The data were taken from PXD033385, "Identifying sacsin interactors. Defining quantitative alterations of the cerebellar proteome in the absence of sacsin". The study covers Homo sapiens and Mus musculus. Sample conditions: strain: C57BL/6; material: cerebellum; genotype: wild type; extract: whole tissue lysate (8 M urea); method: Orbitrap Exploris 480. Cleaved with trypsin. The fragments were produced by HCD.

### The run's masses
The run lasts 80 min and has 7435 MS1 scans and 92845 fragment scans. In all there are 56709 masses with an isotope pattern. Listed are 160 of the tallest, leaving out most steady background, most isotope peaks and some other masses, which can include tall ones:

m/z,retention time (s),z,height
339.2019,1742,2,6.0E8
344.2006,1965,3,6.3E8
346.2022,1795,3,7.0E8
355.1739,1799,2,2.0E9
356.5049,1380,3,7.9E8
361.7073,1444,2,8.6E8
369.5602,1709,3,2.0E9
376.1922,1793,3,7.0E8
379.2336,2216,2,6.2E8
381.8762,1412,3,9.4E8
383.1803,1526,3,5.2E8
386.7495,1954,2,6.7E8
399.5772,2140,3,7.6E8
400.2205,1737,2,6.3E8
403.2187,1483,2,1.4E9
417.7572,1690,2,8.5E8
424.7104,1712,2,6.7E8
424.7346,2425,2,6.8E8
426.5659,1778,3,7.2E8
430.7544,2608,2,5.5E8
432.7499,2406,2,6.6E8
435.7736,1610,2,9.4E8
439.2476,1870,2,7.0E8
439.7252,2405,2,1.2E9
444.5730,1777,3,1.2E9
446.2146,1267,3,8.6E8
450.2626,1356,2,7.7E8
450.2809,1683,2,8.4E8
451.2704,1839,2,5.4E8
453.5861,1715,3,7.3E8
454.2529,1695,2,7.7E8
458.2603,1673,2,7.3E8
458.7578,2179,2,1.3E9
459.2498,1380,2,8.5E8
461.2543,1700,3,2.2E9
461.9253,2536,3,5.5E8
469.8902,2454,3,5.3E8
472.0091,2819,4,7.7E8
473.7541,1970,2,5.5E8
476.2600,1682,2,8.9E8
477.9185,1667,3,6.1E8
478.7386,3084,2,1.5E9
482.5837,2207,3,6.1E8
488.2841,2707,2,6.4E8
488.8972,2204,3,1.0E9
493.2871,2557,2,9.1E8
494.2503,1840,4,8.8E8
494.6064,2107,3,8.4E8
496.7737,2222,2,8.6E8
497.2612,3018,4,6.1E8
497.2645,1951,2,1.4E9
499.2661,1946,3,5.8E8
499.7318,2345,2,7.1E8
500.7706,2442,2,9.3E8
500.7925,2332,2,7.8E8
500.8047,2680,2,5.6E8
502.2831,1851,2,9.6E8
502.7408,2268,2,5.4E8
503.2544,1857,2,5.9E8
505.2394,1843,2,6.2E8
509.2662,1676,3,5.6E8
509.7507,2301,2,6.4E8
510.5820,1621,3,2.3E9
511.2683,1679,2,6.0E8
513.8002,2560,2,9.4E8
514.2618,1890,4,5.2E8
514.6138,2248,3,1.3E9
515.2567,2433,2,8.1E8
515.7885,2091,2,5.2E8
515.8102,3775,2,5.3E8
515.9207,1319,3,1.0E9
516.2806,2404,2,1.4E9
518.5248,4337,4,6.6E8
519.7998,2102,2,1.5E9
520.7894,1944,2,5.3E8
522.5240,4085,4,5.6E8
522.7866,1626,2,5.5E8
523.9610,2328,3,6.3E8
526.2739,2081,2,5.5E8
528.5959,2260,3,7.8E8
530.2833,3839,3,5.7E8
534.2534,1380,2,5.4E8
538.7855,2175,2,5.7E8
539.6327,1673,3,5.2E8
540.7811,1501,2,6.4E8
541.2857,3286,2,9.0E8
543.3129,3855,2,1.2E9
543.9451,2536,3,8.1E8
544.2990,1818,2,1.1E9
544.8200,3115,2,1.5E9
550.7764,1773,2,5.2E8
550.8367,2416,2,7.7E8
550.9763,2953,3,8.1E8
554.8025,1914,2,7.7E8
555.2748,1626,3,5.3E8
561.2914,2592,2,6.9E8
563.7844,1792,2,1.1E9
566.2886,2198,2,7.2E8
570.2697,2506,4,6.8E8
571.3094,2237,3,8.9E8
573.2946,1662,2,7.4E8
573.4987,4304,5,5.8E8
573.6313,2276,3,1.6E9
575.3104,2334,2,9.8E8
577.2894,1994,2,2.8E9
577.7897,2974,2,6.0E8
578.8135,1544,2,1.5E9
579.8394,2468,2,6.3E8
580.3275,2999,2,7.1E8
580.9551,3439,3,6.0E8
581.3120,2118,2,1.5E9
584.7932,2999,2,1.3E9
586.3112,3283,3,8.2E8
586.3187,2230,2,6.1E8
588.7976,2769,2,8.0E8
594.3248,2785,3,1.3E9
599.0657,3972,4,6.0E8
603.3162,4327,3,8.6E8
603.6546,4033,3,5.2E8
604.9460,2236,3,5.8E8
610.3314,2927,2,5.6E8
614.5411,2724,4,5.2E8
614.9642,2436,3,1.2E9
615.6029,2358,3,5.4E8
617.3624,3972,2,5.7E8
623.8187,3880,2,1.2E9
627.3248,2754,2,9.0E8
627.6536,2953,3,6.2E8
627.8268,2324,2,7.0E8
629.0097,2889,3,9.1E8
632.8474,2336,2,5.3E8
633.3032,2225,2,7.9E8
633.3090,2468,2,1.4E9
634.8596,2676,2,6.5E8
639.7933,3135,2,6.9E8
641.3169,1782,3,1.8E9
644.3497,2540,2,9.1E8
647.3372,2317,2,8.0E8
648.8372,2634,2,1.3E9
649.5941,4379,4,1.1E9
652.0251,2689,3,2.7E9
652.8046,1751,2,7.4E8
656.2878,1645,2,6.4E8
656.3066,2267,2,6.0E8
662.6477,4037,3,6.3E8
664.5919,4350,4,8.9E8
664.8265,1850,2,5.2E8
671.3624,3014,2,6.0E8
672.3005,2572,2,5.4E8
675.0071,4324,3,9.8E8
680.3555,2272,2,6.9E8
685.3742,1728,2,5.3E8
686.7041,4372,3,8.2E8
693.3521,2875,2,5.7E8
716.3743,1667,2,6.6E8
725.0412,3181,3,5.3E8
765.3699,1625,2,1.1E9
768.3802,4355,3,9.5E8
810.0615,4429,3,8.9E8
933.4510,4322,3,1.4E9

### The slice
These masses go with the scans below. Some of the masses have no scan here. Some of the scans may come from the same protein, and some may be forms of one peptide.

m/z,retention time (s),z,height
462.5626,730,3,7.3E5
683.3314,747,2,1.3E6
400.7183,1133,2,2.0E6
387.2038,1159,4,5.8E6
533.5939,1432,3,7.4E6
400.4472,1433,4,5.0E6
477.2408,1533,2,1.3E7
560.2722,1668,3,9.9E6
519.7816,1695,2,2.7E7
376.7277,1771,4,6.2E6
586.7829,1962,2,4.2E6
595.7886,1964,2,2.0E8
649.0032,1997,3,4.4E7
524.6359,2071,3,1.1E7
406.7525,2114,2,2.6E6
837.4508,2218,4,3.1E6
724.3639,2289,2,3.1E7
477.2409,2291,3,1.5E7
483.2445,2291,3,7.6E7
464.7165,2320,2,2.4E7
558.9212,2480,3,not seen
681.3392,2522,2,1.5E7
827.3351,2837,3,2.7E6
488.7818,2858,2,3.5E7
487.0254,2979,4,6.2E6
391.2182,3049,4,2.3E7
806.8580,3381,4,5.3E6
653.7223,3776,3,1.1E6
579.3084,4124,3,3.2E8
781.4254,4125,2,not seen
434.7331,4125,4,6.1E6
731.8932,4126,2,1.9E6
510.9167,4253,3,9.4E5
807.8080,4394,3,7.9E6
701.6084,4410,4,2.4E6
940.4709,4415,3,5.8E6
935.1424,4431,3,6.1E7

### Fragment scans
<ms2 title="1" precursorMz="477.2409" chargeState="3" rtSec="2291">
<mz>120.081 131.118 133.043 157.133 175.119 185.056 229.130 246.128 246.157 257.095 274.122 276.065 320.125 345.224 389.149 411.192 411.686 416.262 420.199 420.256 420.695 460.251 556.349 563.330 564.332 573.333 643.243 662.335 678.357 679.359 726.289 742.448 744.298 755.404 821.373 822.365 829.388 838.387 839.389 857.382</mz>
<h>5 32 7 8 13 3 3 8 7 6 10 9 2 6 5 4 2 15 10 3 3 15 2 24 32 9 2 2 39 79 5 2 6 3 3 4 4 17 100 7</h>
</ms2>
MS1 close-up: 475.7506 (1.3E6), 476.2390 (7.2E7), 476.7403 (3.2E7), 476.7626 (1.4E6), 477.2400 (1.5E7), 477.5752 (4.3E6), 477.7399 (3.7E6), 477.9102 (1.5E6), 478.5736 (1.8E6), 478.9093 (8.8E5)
Candidate sequences:
1. (pyro)-EMDRETLIDVAR (prob. 35%)
Peak labels:
175.119  y(1)
246.157  y(2)
345.224  y(3)
460.251  y(4)
573.333  y(5)
744.298  b(6)
857.382  b(7)
229.130  y(2)-NH3
726.289  b(6)-H2O
829.388  a(7)

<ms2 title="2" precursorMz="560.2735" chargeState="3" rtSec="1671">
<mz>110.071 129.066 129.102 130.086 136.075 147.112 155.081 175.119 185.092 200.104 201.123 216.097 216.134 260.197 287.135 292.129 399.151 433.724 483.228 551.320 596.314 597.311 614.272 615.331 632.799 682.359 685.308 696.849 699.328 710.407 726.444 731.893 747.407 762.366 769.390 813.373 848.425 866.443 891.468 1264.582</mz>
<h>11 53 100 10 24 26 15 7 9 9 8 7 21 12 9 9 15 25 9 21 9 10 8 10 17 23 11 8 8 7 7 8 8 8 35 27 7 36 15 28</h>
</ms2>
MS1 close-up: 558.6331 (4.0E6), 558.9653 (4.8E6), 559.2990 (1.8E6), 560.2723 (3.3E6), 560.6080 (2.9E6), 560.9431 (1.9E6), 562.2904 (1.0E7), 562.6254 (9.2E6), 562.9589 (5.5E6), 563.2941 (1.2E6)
Candidate sequences:
1. GAASKPADDPSMYQLK (prob. 99%)
Peak labels:
147.112  y(1)
260.197  y(2)
551.320  y(4)
682.359  y(5)
769.390  y(6)
866.443  y(7)
433.724  y(7)^2+
1264.582  y(11)
632.799  y(11)^2+
696.849  y(12)^2+
129.066  b(2)
200.104  b(3)
287.135  b(4)
813.373  b(9)
129.102  y(1)-H2O
130.086  y(1)-NH3
848.425  y(7)-H2O
185.092  internal PS
216.134  internal SK
292.129  internal YQ
399.151  internal PADD
136.075  Y immonium

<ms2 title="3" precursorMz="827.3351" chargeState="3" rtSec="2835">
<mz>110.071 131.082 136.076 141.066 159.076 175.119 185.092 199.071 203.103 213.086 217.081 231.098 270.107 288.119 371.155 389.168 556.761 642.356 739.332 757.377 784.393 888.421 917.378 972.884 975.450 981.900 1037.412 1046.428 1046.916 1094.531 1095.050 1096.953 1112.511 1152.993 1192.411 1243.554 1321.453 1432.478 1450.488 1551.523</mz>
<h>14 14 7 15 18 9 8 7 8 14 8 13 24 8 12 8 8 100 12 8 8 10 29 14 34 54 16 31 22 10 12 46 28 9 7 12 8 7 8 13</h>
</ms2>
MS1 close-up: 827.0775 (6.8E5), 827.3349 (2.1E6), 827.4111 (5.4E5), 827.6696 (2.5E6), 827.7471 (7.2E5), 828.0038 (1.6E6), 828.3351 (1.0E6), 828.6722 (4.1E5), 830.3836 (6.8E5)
Candidate sequences:
1. ASETEEN(-nh3)GSDSFMHSMDPQLER (prob. 70%)
Peak labels:
175.119  y(1)
642.356  y(5)
757.377  y(6)
888.421  y(7)
975.450  y(8)
1112.511  y(9)
556.761  y(9)^2+
1243.554  y(10)
739.332  y(12)^2+
917.378  y(16)^2+
981.900  y(17)^2+
1046.428  y(18)^2+
1096.953  y(19)^2+
159.076  b(2)
288.119  b(3)
389.168  b(4)
1037.412  y(18)-H2O^2+
141.066  b(2)-H2O
270.107  b(3)-H2O
371.155  b(4)-H2O
131.082  a(2)
185.092  internal DP-CO
199.071  internal SE-H2O
203.103  internal ET-CO
213.086  internal DP
217.081  internal SE
231.098  internal ET
110.071  H immonium

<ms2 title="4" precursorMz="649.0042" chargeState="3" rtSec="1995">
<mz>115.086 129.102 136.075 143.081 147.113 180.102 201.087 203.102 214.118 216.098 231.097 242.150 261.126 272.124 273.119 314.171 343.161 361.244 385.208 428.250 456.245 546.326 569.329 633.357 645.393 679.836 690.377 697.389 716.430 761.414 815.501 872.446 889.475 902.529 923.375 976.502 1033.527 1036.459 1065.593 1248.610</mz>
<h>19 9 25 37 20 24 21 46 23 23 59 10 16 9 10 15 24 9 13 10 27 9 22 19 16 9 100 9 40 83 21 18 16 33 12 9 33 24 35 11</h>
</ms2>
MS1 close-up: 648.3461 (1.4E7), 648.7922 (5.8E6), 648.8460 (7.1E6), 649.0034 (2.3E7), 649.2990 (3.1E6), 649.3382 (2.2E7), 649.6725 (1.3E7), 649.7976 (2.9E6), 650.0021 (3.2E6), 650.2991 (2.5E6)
Candidate sequences:
1. AAAELLQSQGSQAGGSQTLK (prob. 99%)
Peak labels:
147.113  y(1)
361.244  y(3)
633.357  y(6)
690.377  y(7)
761.414  y(8)
889.475  y(9)
976.502  y(10)
1033.527  y(11)
1248.610  y(13)
143.081  b(2)
214.118  b(3)
343.161  b(4)
456.245  b(5)
569.329  b(6)
697.389  b(7)
129.102  y(1)-H2O
872.446  y(9)-NH3
679.836  y(14)-H2O^2+
115.086  a(2)
428.250  a(5)
201.087  internal AE
216.098  internal QS
242.150  internal LQ
272.124  internal AAE
273.119  internal SQG
314.171  internal AEL
385.208  internal AAEL
Probably mixed in: TEYSVAVQTAVK [z=2] - b(2) 231.097, y(5) 546.326, y(6) 645.393, y(7) 716.430, y(8) 815.501, y(9) 902.529, y(10) 1065.593

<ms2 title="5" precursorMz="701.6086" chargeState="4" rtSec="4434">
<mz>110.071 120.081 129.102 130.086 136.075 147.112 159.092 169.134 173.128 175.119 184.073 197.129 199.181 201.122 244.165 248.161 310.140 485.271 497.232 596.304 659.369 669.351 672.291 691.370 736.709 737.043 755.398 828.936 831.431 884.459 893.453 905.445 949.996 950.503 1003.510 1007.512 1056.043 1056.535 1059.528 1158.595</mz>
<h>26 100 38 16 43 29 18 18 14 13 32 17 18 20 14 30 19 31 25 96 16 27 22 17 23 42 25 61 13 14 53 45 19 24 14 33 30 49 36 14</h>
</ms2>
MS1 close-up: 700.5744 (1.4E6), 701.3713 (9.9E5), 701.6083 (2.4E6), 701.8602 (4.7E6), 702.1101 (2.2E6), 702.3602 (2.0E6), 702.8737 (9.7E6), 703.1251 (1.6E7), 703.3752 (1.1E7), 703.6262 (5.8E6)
Candidate sequences:
1. VPVGDQPPDIEFQIRDMLMQFVTK (prob. 90%)
Peak labels:
147.112  y(1)
248.161  y(2)
691.370  y(11)^2+
755.398  y(12)^2+
828.936  y(13)^2+
893.453  y(14)^2+
949.996  y(15)^2+
1007.512  y(16)^2+
1056.043  y(17)^2+
736.709  y(18)^3+
197.129  b(2)
596.304  b(6)
905.445  b(9)
129.102  y(1)-H2O
130.086  y(1)-NH3
884.459  y(14)-H2O^2+
169.134  a(2)
173.128  internal VT-CO
201.122  internal VT
310.140  internal PPD
497.232  internal PVGDQ
120.081  F immonium
737.043  y(18)^3+ iso1
950.503  y(15)^2+ iso1

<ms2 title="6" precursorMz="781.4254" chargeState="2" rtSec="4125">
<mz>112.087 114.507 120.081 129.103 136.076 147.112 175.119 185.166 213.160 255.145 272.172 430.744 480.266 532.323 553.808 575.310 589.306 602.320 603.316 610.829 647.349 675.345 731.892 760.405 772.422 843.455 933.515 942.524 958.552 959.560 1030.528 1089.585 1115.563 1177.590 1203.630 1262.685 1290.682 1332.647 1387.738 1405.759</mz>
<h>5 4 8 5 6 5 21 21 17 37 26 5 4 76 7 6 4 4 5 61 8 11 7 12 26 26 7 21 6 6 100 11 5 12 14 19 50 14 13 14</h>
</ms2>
Candidate sequences:
1. VLENFVGRDFLPR (prob. 99%)
Peak labels:
175.119  y(1)
272.172  y(2)
532.323  y(4)
647.349  y(5)
430.744  y(7)^2+
480.266  y(8)^2+
553.808  y(9)^2+
610.829  y(10)^2+
675.345  y(11)^2+
731.892  y(12)^2+
213.160  b(2)
603.316  b(5)
1030.528  b(9)
1177.590  b(10)
589.306  b(10)^2+
1290.682  b(11)
1387.738  b(12)
255.145  y(2)-NH3
843.455  y(7)-NH3
942.524  y(8)-NH3
1089.585  y(9)-NH3
1203.630  y(10)-NH3
602.320  y(10)-NH3^2+
1332.647  y(11)-NH3
185.166  a(2)
1262.685  a(11)
772.422  precursor-H2O^2+
112.087  R-NH3 immonium
120.081  F immonium

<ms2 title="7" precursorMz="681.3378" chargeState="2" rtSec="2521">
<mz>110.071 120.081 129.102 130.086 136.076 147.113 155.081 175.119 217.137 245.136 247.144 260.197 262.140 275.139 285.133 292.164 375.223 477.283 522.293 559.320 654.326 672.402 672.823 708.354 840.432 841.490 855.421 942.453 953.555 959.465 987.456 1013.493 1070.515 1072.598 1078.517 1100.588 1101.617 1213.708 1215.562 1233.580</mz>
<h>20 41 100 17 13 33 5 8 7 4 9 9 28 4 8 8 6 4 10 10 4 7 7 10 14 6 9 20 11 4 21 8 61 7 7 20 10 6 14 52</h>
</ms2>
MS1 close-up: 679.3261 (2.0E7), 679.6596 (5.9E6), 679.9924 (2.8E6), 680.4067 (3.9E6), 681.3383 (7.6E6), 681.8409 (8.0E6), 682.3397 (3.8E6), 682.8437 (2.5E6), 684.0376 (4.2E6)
Candidate sequences:
1. KYGASFGEFIDK (prob. 99%)
Peak labels:
147.113  y(1)
262.140  y(2)
375.223  y(3)
522.293  y(4)
708.354  y(6)
855.421  y(7)
942.453  y(8)
1013.493  y(9)
1070.515  y(10)
1233.580  y(11)
292.164  b(2)
654.326  b(6)
987.456  b(9)
1215.562  b(11)
129.102  y(1)-H2O
130.086  y(1)-NH3
275.139  b(2)-NH3
959.465  a(9)
672.823  precursor-NH3^2+
120.081  F immonium
136.076  Y immonium

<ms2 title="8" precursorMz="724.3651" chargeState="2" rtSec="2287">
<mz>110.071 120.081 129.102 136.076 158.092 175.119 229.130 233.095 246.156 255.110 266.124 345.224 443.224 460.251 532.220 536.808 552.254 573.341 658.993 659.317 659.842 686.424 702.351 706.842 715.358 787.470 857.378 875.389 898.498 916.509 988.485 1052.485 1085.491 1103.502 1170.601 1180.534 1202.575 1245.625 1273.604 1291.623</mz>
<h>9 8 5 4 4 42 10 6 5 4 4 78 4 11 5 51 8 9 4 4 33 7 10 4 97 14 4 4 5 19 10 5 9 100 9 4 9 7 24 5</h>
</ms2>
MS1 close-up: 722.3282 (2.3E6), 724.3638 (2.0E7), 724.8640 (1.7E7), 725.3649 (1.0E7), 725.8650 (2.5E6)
Candidate sequences:
1. EMDRETLIDVAR (prob. 99%)
Peak labels:
175.119  y(1)
246.156  y(2)
345.224  y(3)
460.251  y(4)
573.341  y(5)
686.424  y(6)
787.470  y(7)
916.509  y(8)
536.808  y(9)^2+
659.842  y(11)^2+
532.220  b(4)
875.389  b(7)
988.485  b(8)
1103.502  b(9)
552.254  b(9)^2+
1202.575  b(10)
1273.604  b(11)
158.092  y(1)-NH3
229.130  y(2)-NH3
443.224  y(4)-NH3
898.498  y(8)-H2O
1170.601  y(10)-NH3
857.378  b(7)-H2O
1085.491  b(9)-H2O
233.095  a(2)
715.358  precursor-H2O^2+

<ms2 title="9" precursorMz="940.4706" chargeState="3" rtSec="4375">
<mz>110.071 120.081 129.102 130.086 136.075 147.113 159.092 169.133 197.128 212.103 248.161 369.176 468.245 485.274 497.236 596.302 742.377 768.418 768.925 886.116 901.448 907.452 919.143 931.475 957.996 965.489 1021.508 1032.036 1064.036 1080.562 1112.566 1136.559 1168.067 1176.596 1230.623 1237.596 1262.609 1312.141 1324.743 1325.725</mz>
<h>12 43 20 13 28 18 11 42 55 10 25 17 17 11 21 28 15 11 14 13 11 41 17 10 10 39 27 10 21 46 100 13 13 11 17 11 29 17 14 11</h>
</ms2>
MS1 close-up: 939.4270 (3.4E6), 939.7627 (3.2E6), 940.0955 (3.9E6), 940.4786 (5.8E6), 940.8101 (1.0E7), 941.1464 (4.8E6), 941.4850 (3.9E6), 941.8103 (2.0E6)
Compared with scan 5, this peptide measures about 15.98 Da heavier. Shared peaks include that scan's b(2), b(6), y(1) and y(2). Moved by the same mass, divided by the ion's charge: that scan's y(14)^2+ to 901.448, y(15)^2+ to 957.996, y(17)^2+ to 1064.036.
Candidate sequences:
1. VPVGDQPPDIEFQIRDMLM(ox)QFVTK (prob. 65%)
2. VPVGDQPPDIEFQIRDM(ox)LMQFVTK (prob. 25%)
The doubt is over which residue is modified.
Peak labels, assuming the first:
147.113  y(1)
248.161  y(2)
901.448  y(14)^2+
957.996  y(15)^2+
1064.036  y(17)^2+
1112.566  y(18)^2+
1176.596  y(19)^2+
1262.609  y(21)^2+
1312.141  y(22)^2+
907.452  y(23)^3+
197.128  b(2)
468.245  b(5)
596.302  b(6)
129.102  y(1)-H2O
130.086  y(1)-NH3
1032.036  y(17)-CH4SO^2+
1080.562  y(18)-CH4SO^2+
1168.067  y(19)-NH3^2+
169.133  a(2)
919.143  precursor-CH4SO^3+
369.176  internal PVGD
497.236  internal PVGDQ
120.081  F immonium

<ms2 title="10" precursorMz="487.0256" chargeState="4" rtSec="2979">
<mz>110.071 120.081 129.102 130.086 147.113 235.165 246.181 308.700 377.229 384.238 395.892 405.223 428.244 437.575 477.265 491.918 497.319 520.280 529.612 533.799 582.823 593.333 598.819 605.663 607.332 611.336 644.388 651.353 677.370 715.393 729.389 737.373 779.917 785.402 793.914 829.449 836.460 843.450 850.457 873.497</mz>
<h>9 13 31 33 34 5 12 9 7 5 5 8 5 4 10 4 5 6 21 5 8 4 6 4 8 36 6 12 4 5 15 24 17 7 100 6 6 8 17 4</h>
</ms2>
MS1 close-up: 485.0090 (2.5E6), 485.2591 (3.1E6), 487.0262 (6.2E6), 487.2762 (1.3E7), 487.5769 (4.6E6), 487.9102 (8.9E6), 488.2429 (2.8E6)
Candidate sequences:
1. INRIFHERFPFELVK (prob. 50%)
2. INRIFHERFPFEIVK (prob. 50%)
The sequence fits with Ile and with Leu.
Peak labels, assuming the first:
147.113  y(1)
246.181  y(2)
582.823  y(9)^2+
651.353  y(10)^2+
611.336  y(14)^3+
384.238  b(3)
497.319  b(4)
644.388  b(5)
533.799  b(8)^2+
607.332  b(9)^2+
405.223  b(9)^3+
437.575  b(10)^3+
729.389  b(11)^2+
793.914  b(12)^2+
529.612  b(12)^3+
850.457  b(13)^2+
129.102  y(1)-H2O
130.086  y(1)-NH3
598.819  b(9)-NH3^2+
785.402  b(12)-NH3^2+
110.071  H immonium
120.081  F immonium

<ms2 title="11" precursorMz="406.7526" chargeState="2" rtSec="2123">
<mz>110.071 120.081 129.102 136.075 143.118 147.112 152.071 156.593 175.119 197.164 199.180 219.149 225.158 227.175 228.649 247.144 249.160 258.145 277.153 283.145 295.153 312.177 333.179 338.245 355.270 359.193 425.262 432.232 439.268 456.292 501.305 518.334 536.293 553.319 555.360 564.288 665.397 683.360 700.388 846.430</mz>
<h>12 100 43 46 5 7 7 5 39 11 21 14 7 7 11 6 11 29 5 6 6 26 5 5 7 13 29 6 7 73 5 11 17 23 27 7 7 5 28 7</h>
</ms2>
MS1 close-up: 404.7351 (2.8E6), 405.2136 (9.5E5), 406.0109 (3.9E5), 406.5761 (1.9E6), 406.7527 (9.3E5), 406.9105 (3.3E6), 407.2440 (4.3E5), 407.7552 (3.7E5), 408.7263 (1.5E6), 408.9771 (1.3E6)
Candidate sequences:
1. SGIVPALR (prob. 90%)
Peak labels:
175.119  y(1)
456.292  y(4)
228.649  y(4)^2+
555.360  y(5)
258.145  b(3)
439.268  y(4)-NH3

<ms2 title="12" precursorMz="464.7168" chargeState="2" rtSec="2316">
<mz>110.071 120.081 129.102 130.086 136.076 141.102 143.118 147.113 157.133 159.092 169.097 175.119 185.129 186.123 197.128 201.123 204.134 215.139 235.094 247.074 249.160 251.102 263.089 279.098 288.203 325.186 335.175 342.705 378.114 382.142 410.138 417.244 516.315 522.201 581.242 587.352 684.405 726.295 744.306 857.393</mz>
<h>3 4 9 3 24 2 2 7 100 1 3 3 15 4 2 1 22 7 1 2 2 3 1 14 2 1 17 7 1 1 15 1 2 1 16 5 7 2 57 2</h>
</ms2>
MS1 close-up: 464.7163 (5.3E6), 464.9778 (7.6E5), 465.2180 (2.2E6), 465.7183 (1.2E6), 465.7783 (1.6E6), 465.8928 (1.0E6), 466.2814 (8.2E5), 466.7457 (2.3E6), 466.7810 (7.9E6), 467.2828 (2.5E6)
Candidate sequences:
1. AIYDMMGK (prob. 99%)
Peak labels:
147.113  y(1)
204.134  y(2)
335.175  y(3)
581.242  y(5)
744.306  y(6)
857.393  y(7)
185.129  b(2)
129.102  y(1)-H2O
130.086  y(1)-NH3
186.123  y(2)-H2O
726.295  y(6)-H2O
157.133  a(2)
235.094  internal MM-CO
247.074  internal DM
251.102  internal YD-CO
263.089  internal MM
279.098  internal YD
378.114  internal DMM
410.138  internal YDM
136.076  Y immonium

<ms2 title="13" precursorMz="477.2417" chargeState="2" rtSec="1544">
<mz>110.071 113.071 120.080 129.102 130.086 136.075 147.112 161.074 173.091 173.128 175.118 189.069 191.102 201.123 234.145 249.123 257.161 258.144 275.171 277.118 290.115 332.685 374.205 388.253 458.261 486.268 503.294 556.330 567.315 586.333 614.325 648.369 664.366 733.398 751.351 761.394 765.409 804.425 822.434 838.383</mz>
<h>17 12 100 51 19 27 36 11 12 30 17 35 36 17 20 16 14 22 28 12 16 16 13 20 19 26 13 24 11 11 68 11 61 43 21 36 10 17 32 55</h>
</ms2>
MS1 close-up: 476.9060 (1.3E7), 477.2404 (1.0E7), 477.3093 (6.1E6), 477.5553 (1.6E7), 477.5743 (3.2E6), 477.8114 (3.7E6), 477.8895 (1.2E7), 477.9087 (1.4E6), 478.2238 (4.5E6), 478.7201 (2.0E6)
Candidate sequences:
1. MGTP(ox)YLQK (prob. 60%)
Peak labels:
147.112  y(1)
275.171  y(2)
388.253  y(3)
664.366  y(5)
332.685  y(5)^2+
765.409  y(6)
822.434  y(7)
189.069  b(2)
290.115  b(3)
129.102  y(1)-H2O
130.086  y(1)-NH3
257.161  y(2)-H2O
258.144  y(2)-NH3
374.205  y(6)-H2O^2+
804.425  y(7)-H2O
161.074  a(2)
136.075  Y immonium

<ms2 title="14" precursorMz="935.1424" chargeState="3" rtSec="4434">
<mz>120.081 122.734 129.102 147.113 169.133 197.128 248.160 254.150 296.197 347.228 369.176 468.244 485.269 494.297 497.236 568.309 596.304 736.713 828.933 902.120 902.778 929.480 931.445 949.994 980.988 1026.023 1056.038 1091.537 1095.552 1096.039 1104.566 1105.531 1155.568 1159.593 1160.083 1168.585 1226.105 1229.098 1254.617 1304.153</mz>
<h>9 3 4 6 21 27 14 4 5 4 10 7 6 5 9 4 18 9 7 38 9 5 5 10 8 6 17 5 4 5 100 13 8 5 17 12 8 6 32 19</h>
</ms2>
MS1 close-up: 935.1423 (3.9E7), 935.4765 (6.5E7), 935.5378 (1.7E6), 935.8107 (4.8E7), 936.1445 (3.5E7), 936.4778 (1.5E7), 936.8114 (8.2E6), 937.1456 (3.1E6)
Same neutral mass as scan 5, in a different charge state and at about the same time. Recurring here: that scan's b(2), b(6), y(1), y(2), y(13)^2+, y(15)^2+ and y(17)^2+.
Candidate sequences:
1. VPVGDQPPDIEFQIRDMLMQFVTK (prob. 98%)
Peak labels:
147.113  y(1)
248.160  y(2)
347.228  y(3)
494.297  y(4)
828.933  y(13)^2+
949.994  y(15)^2+
1056.038  y(17)^2+
1104.566  y(18)^2+
1168.585  y(19)^2+
1226.105  y(20)^2+
1254.617  y(21)^2+
1304.153  y(22)^2+
902.120  y(23)^3+
197.128  b(2)
296.197  b(3)
468.244  b(5)
596.304  b(6)
1026.023  b(18)^2+
1091.537  b(19)^2+
1155.568  b(20)^2+
1229.098  b(21)^2+
129.102  y(1)-H2O
1095.552  y(18)-H2O^2+
1096.039  y(18)-NH3^2+
1159.593  y(19)-H2O^2+
1160.083  y(19)-NH3^2+
169.133  a(2)
568.309  a(6)
254.150  internal PVG
369.176  internal PVGD
497.236  internal PVGDQ
120.081  F immonium

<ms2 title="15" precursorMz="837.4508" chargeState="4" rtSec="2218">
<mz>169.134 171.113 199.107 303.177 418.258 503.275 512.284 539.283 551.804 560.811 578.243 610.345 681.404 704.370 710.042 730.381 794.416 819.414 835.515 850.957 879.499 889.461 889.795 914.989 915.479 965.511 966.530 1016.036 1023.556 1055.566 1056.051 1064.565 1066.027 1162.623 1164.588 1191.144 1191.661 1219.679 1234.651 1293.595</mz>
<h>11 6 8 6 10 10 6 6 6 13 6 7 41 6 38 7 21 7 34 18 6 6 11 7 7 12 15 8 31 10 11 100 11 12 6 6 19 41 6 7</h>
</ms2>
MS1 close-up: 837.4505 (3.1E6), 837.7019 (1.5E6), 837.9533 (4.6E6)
Candidate sequences:
1. VRVPTQPTSGPVPTTQIQEASAEHPPAVAPRK (prob. 90%)
Peak labels:
835.515  y(8)
418.258  y(8)^2+
730.381  y(14)^2+
794.416  y(15)^2+
850.957  y(16)^2+
914.989  y(17)^2+
965.511  y(18)^2+
1016.036  y(19)^2+
1064.565  y(20)^2+
710.042  y(20)^3+
1162.623  y(22)^2+
1191.144  y(23)^2+
1234.651  y(24)^2+
889.461  y(26)^3+
681.404  b(6)
879.499  b(8)
966.530  b(9)
1023.556  b(10)
512.284  b(10)^2+
560.811  b(11)^2+
1219.679  b(12)
610.345  b(12)^2+
1055.566  y(20)-H2O^2+
1056.051  y(20)-NH3^2+
503.275  b(10)-H2O^2+
551.804  b(11)-H2O^2+
171.113  internal AV
199.107  internal PT
539.283  internal PTSGPV
889.795  y(26)^3+ iso1

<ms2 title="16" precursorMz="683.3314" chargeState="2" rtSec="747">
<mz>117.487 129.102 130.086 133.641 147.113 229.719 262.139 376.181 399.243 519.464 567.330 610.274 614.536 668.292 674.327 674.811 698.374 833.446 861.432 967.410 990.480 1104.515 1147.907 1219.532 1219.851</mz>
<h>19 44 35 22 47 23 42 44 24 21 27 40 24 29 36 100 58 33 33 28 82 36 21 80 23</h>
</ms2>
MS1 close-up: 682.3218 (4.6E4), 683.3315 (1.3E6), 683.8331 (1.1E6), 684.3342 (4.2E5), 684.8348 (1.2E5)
Candidate sequences:
1. RKNPAMYENDK (prob. 99%)
Peak labels:
147.113  y(1)
262.139  y(2)
376.181  y(3)
668.292  y(5)
967.410  y(8)
399.243  b(3)
567.330  b(5)
698.374  b(6)
861.432  b(7)
990.480  b(8)
1104.515  b(9)
1219.532  b(10)
610.274  b(10)^2+
129.102  y(1)-H2O
130.086  y(1)-NH3
674.327  precursor-H2O^2+
674.811  precursor-NH3^2+

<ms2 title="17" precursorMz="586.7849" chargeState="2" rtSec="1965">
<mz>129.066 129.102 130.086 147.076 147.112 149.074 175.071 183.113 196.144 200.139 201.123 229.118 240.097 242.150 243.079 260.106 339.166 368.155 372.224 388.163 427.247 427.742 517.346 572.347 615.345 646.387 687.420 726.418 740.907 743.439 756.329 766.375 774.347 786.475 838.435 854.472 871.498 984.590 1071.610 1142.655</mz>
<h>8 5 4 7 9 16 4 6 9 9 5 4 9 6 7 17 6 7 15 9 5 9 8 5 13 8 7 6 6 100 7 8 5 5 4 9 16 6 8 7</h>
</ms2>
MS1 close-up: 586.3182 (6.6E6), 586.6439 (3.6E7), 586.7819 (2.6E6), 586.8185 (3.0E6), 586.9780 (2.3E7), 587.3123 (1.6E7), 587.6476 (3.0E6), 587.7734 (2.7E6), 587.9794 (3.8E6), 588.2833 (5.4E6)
Candidate sequences:
1. QIQDAIDME(-h2o)K (prob. 15%)
2. QIQDAID(-h2o)MEK (prob. 10%)
3. QIQD(-h2o)AIDMEK (prob. 10%)
The doubt is over which residue is modified.
Peak labels, assuming the first:
147.112  y(1)
242.150  b(2)
129.102  y(1)-H2O
130.086  y(1)-NH3
766.375  b(7)-H2O

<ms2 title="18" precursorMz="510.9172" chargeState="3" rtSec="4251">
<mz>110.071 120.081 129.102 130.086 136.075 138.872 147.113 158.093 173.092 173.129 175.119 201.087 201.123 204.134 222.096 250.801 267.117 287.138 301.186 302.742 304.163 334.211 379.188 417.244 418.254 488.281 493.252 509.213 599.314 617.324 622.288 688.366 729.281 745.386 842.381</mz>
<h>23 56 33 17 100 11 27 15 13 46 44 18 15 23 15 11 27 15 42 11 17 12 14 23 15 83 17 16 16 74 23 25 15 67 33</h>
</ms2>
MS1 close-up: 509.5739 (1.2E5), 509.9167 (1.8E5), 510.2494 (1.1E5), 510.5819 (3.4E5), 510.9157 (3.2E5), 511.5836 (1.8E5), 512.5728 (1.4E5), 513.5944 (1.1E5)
Candidate sequences: unassigned

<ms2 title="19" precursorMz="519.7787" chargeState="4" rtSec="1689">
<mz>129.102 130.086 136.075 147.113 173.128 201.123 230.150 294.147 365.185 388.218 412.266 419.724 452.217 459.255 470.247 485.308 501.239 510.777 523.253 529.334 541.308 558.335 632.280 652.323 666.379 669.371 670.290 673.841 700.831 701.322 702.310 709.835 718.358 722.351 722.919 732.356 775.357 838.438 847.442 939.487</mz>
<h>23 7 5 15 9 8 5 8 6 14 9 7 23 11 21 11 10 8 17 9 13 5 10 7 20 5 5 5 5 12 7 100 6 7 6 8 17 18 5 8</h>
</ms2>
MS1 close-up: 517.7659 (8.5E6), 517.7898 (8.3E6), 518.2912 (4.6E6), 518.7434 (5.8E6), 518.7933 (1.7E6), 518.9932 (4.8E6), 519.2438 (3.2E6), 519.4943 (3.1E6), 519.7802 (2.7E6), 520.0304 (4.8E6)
Candidate sequences:
1. SREQMINDRIGYKPQLK (prob. 90%)
Peak labels:
147.113  y(1)
485.308  y(4)
666.379  y(11)^2+
722.919  y(12)^2+
501.239  b(4)
632.280  b(5)
732.356  b(12)^2+
129.102  y(1)-H2O
130.086  y(1)-NH3
136.075  Y immonium

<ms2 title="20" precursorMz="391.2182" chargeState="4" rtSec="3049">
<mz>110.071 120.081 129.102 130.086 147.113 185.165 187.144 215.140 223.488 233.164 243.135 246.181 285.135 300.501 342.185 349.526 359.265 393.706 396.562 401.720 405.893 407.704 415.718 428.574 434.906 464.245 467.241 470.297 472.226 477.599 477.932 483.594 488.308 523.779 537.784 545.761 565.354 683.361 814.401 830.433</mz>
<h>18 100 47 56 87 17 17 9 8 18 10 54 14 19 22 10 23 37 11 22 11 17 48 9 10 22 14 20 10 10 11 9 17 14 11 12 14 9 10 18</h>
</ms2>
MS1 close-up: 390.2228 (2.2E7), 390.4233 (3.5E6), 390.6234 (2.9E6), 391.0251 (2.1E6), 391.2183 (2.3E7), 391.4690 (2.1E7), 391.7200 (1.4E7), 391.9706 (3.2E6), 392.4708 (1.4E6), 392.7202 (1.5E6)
Candidate sequences:
1. IFHERFPFELVK (prob. 50%)
2. IFHERFPFEIVK (prob. 50%)
The sequence fits with Ile and with Leu.
Peak labels, assuming the first:
147.113  y(1)
246.181  y(2)
359.265  y(3)
488.308  y(4)
483.594  y(11)^3+
683.361  b(5)
342.185  b(5)^2+
830.433  b(6)
415.718  b(6)^2+
464.245  b(7)^2+
537.784  b(8)^2+
129.102  y(1)-H2O
130.086  y(1)-NH3
470.297  y(4)-H2O
233.164  a(2)
215.140  internal EL-CO
243.135  internal EL
285.135  internal FH
110.071  H immonium
120.081  F immonium

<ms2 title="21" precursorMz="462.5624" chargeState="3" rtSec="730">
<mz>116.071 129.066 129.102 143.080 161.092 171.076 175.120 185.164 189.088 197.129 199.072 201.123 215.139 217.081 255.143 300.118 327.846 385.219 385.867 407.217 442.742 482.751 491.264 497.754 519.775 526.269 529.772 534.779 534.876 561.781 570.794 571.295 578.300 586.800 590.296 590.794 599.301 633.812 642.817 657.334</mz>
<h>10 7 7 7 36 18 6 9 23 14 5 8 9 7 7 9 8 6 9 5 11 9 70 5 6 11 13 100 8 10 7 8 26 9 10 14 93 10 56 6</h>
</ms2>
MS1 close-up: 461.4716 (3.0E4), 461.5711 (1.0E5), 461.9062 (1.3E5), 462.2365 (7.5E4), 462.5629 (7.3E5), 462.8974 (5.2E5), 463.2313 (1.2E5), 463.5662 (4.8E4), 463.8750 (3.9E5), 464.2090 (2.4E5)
Candidate sequences:
1. TSESPARGPSGSPR (prob. 99%)
Peak labels:
175.120  y(1)
657.334  y(7)
407.217  y(8)^2+
442.742  y(9)^2+
491.264  y(10)^2+
534.779  y(11)^2+
599.301  y(12)^2+
642.817  y(13)^2+
189.088  b(2)
255.143  y(2)-NH3
482.751  y(10)-NH3^2+
526.269  y(11)-NH3^2+
590.296  y(12)-H2O^2+
590.794  y(12)-NH3^2+
633.812  y(13)-H2O^2+
171.076  b(2)-H2O
300.118  b(3)-H2O
161.092  a(2)
199.072  internal SE-H2O
217.081  internal SE

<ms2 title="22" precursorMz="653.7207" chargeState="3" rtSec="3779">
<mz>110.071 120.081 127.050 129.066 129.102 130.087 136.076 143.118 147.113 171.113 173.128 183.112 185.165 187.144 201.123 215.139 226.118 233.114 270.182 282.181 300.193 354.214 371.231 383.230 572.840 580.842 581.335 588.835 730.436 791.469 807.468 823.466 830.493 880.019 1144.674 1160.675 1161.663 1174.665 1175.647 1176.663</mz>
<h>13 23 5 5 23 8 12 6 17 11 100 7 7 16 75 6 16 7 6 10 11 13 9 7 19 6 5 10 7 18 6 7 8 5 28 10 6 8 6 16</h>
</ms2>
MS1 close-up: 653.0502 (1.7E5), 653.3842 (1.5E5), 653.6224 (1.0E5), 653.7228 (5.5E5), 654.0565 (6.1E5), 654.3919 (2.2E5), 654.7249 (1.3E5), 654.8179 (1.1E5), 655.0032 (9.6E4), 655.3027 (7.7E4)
Candidate sequences:
1. ISIVGTGSVGVAC(cam)AISILLK as its M+1 isotope (prob. 40%)
2. SLVALLVETQM(ox)KKLEIK (prob. 30%)
Another sequence also explains some of the peaks.
Peak labels, assuming the first:
147.113  y(1)
187.144  y(3)^2+
1144.674  y(11)
572.840  y(11)^2+
201.123  b(2)
129.102  y(1)-H2O
130.087  y(1)-NH3
183.112  b(2)-H2O
173.128  a(2)
143.118  internal VA-CO
171.113  internal VA
270.182  internal IVG
282.181  internal SIV-H2O
300.193  internal SIV
371.231  internal IVGT

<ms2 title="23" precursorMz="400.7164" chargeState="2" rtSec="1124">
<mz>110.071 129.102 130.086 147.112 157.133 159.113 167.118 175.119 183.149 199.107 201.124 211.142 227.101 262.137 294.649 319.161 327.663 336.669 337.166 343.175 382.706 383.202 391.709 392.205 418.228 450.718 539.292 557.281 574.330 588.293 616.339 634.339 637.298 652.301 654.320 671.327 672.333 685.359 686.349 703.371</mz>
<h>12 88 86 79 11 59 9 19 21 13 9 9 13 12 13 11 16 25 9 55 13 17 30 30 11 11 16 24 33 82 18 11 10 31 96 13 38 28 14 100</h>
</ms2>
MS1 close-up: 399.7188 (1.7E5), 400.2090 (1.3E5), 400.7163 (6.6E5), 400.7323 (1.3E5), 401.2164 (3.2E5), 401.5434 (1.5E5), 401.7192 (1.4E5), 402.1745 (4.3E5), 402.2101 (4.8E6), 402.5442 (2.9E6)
Candidate sequences:
1. PERVGDK (prob. 99%)
Peak labels:
147.112  y(1)
262.137  y(2)
319.161  y(3)
418.228  y(4)
574.330  y(5)
703.371  y(6)
227.101  b(2)
383.202  b(3)
539.292  b(5)
654.320  b(6)
327.663  b(6)^2+
129.102  y(1)-H2O
130.086  y(1)-NH3
685.359  y(6)-H2O
686.349  y(6)-NH3
637.298  b(6)-NH3
199.107  a(2)
391.709  precursor-H2O^2+
392.205  precursor-NH3^2+

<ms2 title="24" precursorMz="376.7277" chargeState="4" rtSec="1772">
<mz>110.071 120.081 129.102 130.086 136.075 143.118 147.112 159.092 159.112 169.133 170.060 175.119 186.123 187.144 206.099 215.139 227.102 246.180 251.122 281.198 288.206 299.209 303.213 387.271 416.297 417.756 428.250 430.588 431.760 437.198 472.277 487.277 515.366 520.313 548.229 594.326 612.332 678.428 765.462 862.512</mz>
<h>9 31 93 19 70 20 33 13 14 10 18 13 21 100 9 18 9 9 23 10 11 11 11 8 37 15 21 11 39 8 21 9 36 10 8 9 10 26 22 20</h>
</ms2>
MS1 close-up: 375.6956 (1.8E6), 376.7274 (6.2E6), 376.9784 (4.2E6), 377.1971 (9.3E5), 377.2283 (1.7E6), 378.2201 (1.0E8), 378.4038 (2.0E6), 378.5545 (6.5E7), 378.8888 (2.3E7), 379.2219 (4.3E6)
Candidate sequences:
1. TIGKLEPSYVIRK (prob. 99%)
Peak labels:
147.112  y(1)
303.213  y(2)
416.297  y(3)
515.366  y(4)
678.428  y(5)
765.462  y(6)
862.512  y(7)
431.760  y(7)^2+
430.588  y(11)^3+
215.139  b(2)
129.102  y(1)-H2O
130.086  y(1)-NH3
487.277  y(8)-H2O^2+
187.144  a(2)
186.123  internal GK
227.102  internal EP
299.209  internal IGK
428.250  internal GKLE
136.075  Y immonium

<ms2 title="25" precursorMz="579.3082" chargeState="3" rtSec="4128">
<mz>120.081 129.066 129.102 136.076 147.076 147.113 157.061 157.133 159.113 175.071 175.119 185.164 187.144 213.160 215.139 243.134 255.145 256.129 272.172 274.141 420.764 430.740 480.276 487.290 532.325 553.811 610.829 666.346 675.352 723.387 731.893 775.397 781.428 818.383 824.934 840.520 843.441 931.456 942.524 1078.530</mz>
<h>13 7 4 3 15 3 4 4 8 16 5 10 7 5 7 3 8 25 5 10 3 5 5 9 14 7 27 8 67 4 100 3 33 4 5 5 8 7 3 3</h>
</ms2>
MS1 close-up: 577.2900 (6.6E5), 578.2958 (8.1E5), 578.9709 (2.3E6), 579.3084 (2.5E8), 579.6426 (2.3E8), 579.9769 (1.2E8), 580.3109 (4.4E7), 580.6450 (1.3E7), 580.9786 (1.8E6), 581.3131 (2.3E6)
Against scan 6, the neutral mass is about 174.07 Da heavier. Recurring here: that scan's y(2), y(4), y(7)^2+, y(8)^2+, y(9)^2+, y(10)^2+, y(11)^2+ and y(12)^2+.
Candidate sequences:
1. SSVLENFVGRDFLPR (prob. 99%)
Peak labels:
175.119  y(1)
272.172  y(2)
532.325  y(4)
430.740  y(7)^2+
480.276  y(8)^2+
553.811  y(9)^2+
610.829  y(10)^2+
675.352  y(11)^2+
731.893  y(12)^2+
781.428  y(13)^2+
175.071  b(2)
274.141  b(3)
255.145  y(2)-NH3
843.441  y(7)-NH3
942.524  y(8)-NH3
666.346  y(11)-H2O^2+
723.387  y(12)-NH3^2+
157.061  b(2)-H2O
256.129  b(3)-H2O
147.076  a(2)
185.164  internal VL-CO
213.160  internal VL
215.139  internal LE-CO
243.134  internal LE
120.081  F immonium

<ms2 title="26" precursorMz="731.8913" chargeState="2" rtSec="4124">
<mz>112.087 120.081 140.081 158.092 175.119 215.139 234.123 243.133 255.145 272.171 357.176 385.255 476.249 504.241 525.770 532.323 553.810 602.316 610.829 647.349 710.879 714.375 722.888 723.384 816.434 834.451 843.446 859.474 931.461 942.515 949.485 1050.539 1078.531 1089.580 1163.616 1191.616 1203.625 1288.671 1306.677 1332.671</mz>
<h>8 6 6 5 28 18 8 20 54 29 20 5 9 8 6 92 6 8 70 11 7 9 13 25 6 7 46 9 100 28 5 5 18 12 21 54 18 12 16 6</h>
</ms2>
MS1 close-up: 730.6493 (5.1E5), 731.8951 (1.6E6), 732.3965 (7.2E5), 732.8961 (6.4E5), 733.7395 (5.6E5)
Relative to scan 6, this peptide measures about 99.07 Da lighter. Recurring here: scan 6's y(1), y(2), y(4), y(5), y(9)^2+ and y(10)^2+. Shifted by that mass: scan 6's b(5) to 504.241 (b(4) here), b(9) to 931.461 (b(8) here), b(10) to 1078.531 (b(9) here), b(11) to 1191.616 (b(10) here), b(12) to 1288.671 (b(11) here).
Candidate sequences:
1. LENFVGRDFLPR (prob. 99%)
Peak labels:
175.119  y(1)
272.171  y(2)
385.255  y(3)
532.323  y(4)
647.349  y(5)
553.810  y(9)^2+
610.829  y(10)^2+
243.133  b(2)
357.176  b(3)
504.241  b(4)
816.434  b(7)
931.461  b(8)
1078.531  b(9)
1191.616  b(10)
1288.671  b(11)
158.092  y(1)-NH3
255.145  y(2)-NH3
843.446  y(7)-NH3
942.515  y(8)-NH3
1089.580  y(9)-NH3
1203.625  y(10)-NH3
602.316  y(10)-NH3^2+
1332.671  y(11)-NH3
215.139  a(2)
476.249  a(4)
1050.539  a(9)
1163.616  a(10)
722.888  precursor-H2O^2+
723.384  precursor-NH3^2+
112.087  R-NH3 immonium
120.081  F immonium

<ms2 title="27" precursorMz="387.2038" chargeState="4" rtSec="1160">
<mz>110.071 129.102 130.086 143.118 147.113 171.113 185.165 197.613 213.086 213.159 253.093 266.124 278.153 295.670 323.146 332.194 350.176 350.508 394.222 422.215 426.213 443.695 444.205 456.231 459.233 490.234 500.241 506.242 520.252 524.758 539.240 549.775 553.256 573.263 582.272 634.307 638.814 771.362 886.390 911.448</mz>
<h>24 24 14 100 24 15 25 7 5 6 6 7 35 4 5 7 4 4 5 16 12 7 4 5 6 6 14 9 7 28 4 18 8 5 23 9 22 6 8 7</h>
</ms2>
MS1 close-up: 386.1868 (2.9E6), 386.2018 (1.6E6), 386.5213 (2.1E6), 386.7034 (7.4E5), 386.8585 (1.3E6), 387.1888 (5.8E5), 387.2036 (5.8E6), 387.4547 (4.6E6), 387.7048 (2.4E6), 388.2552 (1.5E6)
Candidate sequences:
1. GLVLDHGARHPDMK (prob. 99%)
Peak labels:
147.113  y(1)
278.153  y(2)
490.234  y(4)
911.448  y(8)
456.231  y(8)^2+
524.758  y(9)^2+
350.176  y(9)^3+
582.272  y(10)^2+
638.814  y(11)^2+
426.213  y(11)^3+
459.233  y(12)^3+
171.113  b(2)
129.102  y(1)-H2O
130.086  y(1)-NH3
573.263  y(10)-H2O^2+
143.118  a(2)
185.165  internal LV-CO
213.086  internal PD
213.159  internal LV
253.093  internal DH
266.124  internal HGA
110.071  H immonium
350.508  y(9)^3+ iso1

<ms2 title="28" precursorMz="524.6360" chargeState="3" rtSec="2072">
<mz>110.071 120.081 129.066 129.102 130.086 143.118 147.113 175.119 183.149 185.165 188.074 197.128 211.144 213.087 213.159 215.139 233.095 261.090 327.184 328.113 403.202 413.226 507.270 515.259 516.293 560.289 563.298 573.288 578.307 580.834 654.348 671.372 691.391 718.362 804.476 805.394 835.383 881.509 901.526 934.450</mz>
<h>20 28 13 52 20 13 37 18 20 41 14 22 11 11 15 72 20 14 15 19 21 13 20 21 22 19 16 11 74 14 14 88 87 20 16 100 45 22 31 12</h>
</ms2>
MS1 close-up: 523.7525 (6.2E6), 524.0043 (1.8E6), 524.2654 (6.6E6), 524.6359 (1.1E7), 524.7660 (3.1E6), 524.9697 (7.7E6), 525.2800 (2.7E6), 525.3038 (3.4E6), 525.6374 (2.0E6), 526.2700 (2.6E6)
Candidate sequences:
1. KVDLSQPLIATCRK (prob. 90%)
Peak labels:
147.113  y(1)
507.270  y(4)
578.307  y(5)
691.391  y(6)
804.476  y(7)
901.526  y(8)
671.372  b(6)
881.509  b(8)
129.102  y(1)-H2O
130.086  y(1)-NH3
211.144  b(2)-NH3
654.348  b(6)-NH3
327.184  b(6)-H2O^2+

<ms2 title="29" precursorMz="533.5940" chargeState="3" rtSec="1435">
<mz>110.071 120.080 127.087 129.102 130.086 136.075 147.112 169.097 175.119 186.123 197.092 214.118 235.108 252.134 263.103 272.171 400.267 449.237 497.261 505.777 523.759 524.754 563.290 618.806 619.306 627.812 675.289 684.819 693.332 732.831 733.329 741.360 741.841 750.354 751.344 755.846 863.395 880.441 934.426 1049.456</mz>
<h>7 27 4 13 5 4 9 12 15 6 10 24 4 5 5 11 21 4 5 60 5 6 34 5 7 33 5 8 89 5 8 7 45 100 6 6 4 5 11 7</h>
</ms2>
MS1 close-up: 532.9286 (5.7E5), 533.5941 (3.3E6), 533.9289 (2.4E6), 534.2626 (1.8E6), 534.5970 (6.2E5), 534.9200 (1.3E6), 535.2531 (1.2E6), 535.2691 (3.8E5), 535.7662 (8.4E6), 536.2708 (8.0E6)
Candidate sequences:
1. VNMEDLREQTHAR (prob. 99%)
Peak labels:
175.119  y(1)
741.360  y(6)
449.237  y(7)^2+
505.777  y(8)^2+
563.290  y(9)^2+
627.812  y(10)^2+
693.332  y(11)^2+
750.354  y(12)^2+
214.118  b(2)
880.441  y(7)-NH3
497.261  y(8)-NH3^2+
618.806  y(10)-H2O^2+
684.819  y(11)-NH3^2+
741.841  y(12)-NH3^2+
197.092  b(2)-NH3
186.123  a(2)
110.071  H immonium
619.306  y(10)-H2O^2+ iso1

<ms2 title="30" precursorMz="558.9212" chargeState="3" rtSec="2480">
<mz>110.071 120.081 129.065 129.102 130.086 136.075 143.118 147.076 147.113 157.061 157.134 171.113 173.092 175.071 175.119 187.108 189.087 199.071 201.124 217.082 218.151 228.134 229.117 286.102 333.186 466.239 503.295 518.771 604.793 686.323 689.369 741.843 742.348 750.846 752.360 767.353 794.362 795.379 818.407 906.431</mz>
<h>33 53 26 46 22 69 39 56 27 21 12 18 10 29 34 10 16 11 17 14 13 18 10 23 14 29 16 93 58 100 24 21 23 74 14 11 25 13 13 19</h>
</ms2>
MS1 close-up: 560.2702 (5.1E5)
Candidate sequences:
1. SSEYGDLRWDYQR (prob. 99%)
Peak labels:
175.119  y(1)
466.239  y(3)
767.353  y(5)
518.771  y(7)^2+
604.793  y(9)^2+
686.323  y(10)^2+
750.846  y(11)^2+
794.362  y(12)^2+
175.071  b(2)
906.431  y(6)-NH3
741.843  y(11)-H2O^2+
157.061  b(2)-H2O
286.102  b(3)-H2O
147.076  a(2)
189.087  internal SE-CO
199.071  internal SE-H2O
201.124  internal DL-CO
217.082  internal SE
229.117  internal DL
136.075  Y immonium
742.348  y(11)-H2O^2+ iso1

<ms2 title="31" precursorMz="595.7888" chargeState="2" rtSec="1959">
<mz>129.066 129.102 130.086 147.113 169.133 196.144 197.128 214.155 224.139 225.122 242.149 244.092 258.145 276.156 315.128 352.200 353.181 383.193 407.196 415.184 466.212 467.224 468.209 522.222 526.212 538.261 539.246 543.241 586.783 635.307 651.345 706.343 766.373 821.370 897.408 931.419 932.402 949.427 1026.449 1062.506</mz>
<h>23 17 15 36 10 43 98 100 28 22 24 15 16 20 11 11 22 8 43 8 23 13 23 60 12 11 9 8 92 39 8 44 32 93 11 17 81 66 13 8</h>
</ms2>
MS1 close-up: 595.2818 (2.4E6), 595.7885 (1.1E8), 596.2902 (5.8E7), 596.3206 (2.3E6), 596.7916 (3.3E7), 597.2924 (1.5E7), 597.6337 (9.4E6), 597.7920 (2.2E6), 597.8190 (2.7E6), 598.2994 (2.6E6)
Candidate sequences:
1. QIQDAIDMEK (prob. 99%)
Peak labels:
147.113  y(1)
276.156  y(2)
407.196  y(3)
522.222  y(4)
635.307  y(5)
706.343  y(6)
821.370  y(7)
949.427  y(8)
1062.506  y(9)
242.149  b(2)
129.102  y(1)-H2O
130.086  y(1)-NH3
258.145  y(2)-H2O
931.419  y(8)-H2O
932.402  y(8)-NH3
466.212  y(8)-H2O^2+
224.139  b(2)-H2O
225.122  b(2)-NH3
352.200  b(3)-H2O
353.181  b(3)-NH3
467.224  b(4)-H2O
468.209  b(4)-NH3
538.261  b(5)-H2O
539.246  b(5)-NH3
651.345  b(6)-H2O
766.373  b(7)-H2O
897.408  b(8)-H2O
1026.449  b(9)-H2O
214.155  a(2)
586.783  precursor-H2O^2+
244.092  internal QD
315.128  internal QDA
415.184  internal DAID

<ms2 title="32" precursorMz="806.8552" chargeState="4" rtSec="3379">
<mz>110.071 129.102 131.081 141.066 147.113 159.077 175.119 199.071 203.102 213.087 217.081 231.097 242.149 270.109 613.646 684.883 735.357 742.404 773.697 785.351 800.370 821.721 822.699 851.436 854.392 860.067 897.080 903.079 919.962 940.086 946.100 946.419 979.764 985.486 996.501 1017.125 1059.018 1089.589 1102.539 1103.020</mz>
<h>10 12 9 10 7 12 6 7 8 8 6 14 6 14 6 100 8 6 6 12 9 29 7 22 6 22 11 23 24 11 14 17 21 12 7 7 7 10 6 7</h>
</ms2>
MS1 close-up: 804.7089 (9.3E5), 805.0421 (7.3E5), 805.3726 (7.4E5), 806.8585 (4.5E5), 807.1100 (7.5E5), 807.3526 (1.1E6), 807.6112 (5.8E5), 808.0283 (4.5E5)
Candidate sequences:
1. ASETEEN(deam)GSDSFMHSMDPQLERQVETIR (prob. 85%)
Peak labels:
175.119  y(1)
684.883  y(11)^2+
742.404  y(12)^2+
851.436  y(14)^2+
919.962  y(15)^2+
613.646  y(15)^3+
985.486  y(16)^2+
1059.018  y(17)^2+
1102.539  y(18)^2+
735.357  y(18)^3+
773.697  y(19)^3+
821.721  y(21)^3+
860.067  y(22)^3+
903.079  y(23)^3+
946.100  y(24)^3+
979.764  y(25)^3+
159.077  b(2)
141.066  b(2)-H2O
270.109  b(3)-H2O
131.081  a(2)
199.071  internal SE-H2O
203.102  internal ET-CO
213.087  internal DP
217.081  internal SE
231.097  internal ET
242.149  internal QL
110.071  H immonium

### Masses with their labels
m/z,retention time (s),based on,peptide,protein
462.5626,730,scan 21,TSESPARGPSGSPR,Dync1li2
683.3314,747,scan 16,RKNPAMYENDK,Uqcrq
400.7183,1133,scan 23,PERVGDK,Dnm1
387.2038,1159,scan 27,GLVLDHGARHPDMK,Cct6a (or a close relative)
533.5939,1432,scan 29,VNMEDLREQTHAR,Septin6
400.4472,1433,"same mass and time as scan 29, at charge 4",VNMEDLREQTHAR,Septin6
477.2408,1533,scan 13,MGTP(ox)YLQK (uncertain),"Dnm1, if the peptide is right"
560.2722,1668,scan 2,GAASKPADDPSMYQLK,Tln2
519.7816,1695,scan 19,SREQMINDRIGYKPQLK,Cdc26
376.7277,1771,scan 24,TIGKLEPSYVIRK,Vps11
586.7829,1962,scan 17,QIQDAIDME(-h2o)K (only a guess),"Atp5pb, if the peptide is right"
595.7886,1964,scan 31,QIQDAIDMEK,Atp5pb
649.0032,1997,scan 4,AAAELLQSQGSQAGGSQTLK,Septin6
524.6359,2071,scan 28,KVDLSQPLIATCRK,Tst
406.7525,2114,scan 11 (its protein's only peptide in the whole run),SGIVPALR,Aatk (rests on one peptide)
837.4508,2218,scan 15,VRVPTQPTSGPVPTTQIQEASAEHPPAVAPRK,Ndufv3
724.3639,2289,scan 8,EMDRETLIDVAR,Cct6a
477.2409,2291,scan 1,(pyro)-EMDRETLIDVAR (only a guess),"Cct6a, if the peptide is right"
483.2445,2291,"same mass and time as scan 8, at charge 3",EMDRETLIDVAR,Cct6a
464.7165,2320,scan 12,AIYDMMGK,Kcnip4 (or a close relative)
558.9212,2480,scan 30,SSEYGDLRWDYQR,Pak5
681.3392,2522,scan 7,KYGASFGEFIDK,Atp5pb
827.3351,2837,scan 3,ASETEEN(-nh3)GSDSFMHSMDPQLER (uncertain),"Dnm1, if the peptide is right"
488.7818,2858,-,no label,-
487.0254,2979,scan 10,INRIFHERFPFELVK (I or L uncertain),Dnm1 (or a close relative)
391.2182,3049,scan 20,IFHERFPFELVK (I or L uncertain),Dnm1 (or a close relative)
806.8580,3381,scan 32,ASETEEN(deam)GSDSFMHSMDPQLERQVETIR,Dnm1
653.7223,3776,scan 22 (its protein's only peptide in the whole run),ISIVGTGSVGVAC(cam)AISILLK as its M+1 isotope (only a guess),"LDHAL6A, if the peptide is right (rests on one peptide)"
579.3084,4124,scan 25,SSVLENFVGRDFLPR,Dnm1 (or a close relative)
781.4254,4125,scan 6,VLENFVGRDFLPR,Dnm1 (or a close relative)
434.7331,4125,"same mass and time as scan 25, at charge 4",SSVLENFVGRDFLPR,Dnm1 (or a close relative)
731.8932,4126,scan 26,LENFVGRDFLPR,Dnm1 (or a close relative)
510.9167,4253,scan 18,no label,-
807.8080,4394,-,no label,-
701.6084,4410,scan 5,VPVGDQPPDIEFQIRDMLMQFVTK,Dnm1
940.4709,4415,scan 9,VPVGDQPPDIEFQIRDMLM(ox)QFVTK (site uncertain),Dnm1
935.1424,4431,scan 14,VPVGDQPPDIEFQIRDMLMQFVTK,Dnm1

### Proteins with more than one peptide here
- Scans 4 and 29: 2 peptides of Septin-6 (Septin6, Q9R1T4). These scans cover residues 281-293 and 401-420 of its 434 residues.
- Scans 5, 6, 9, 10, 14, 20, 23, 25, 26 and 32: 8 peptides of Dynamin-1 (Dnm1, P39053). These scans cover residues 45-59, 143-166, 362-376, 627-633 and 636-663 of its 867 residues. 5 of the peptides could also come from a close relative. Scans 3 and 13 may belong here too.
- Scans 7 and 31: 2 peptides of ATP synthase peripheral stalk subunit b, mitochondrial (Atp5pb, Q9CQQ7). These scans cover residues 115-126 and 145-154 of its 256 residues. Scan 17 may belong here too.
- Scans 8 and 27: 2 peptides of T-complex protein 1 subunit zeta (Cct6a, P80317). These scans cover residues 142-153 and 209-222 of its 531 residues. 1 of the peptides could also come from a close relative. Scan 1 may belong here too.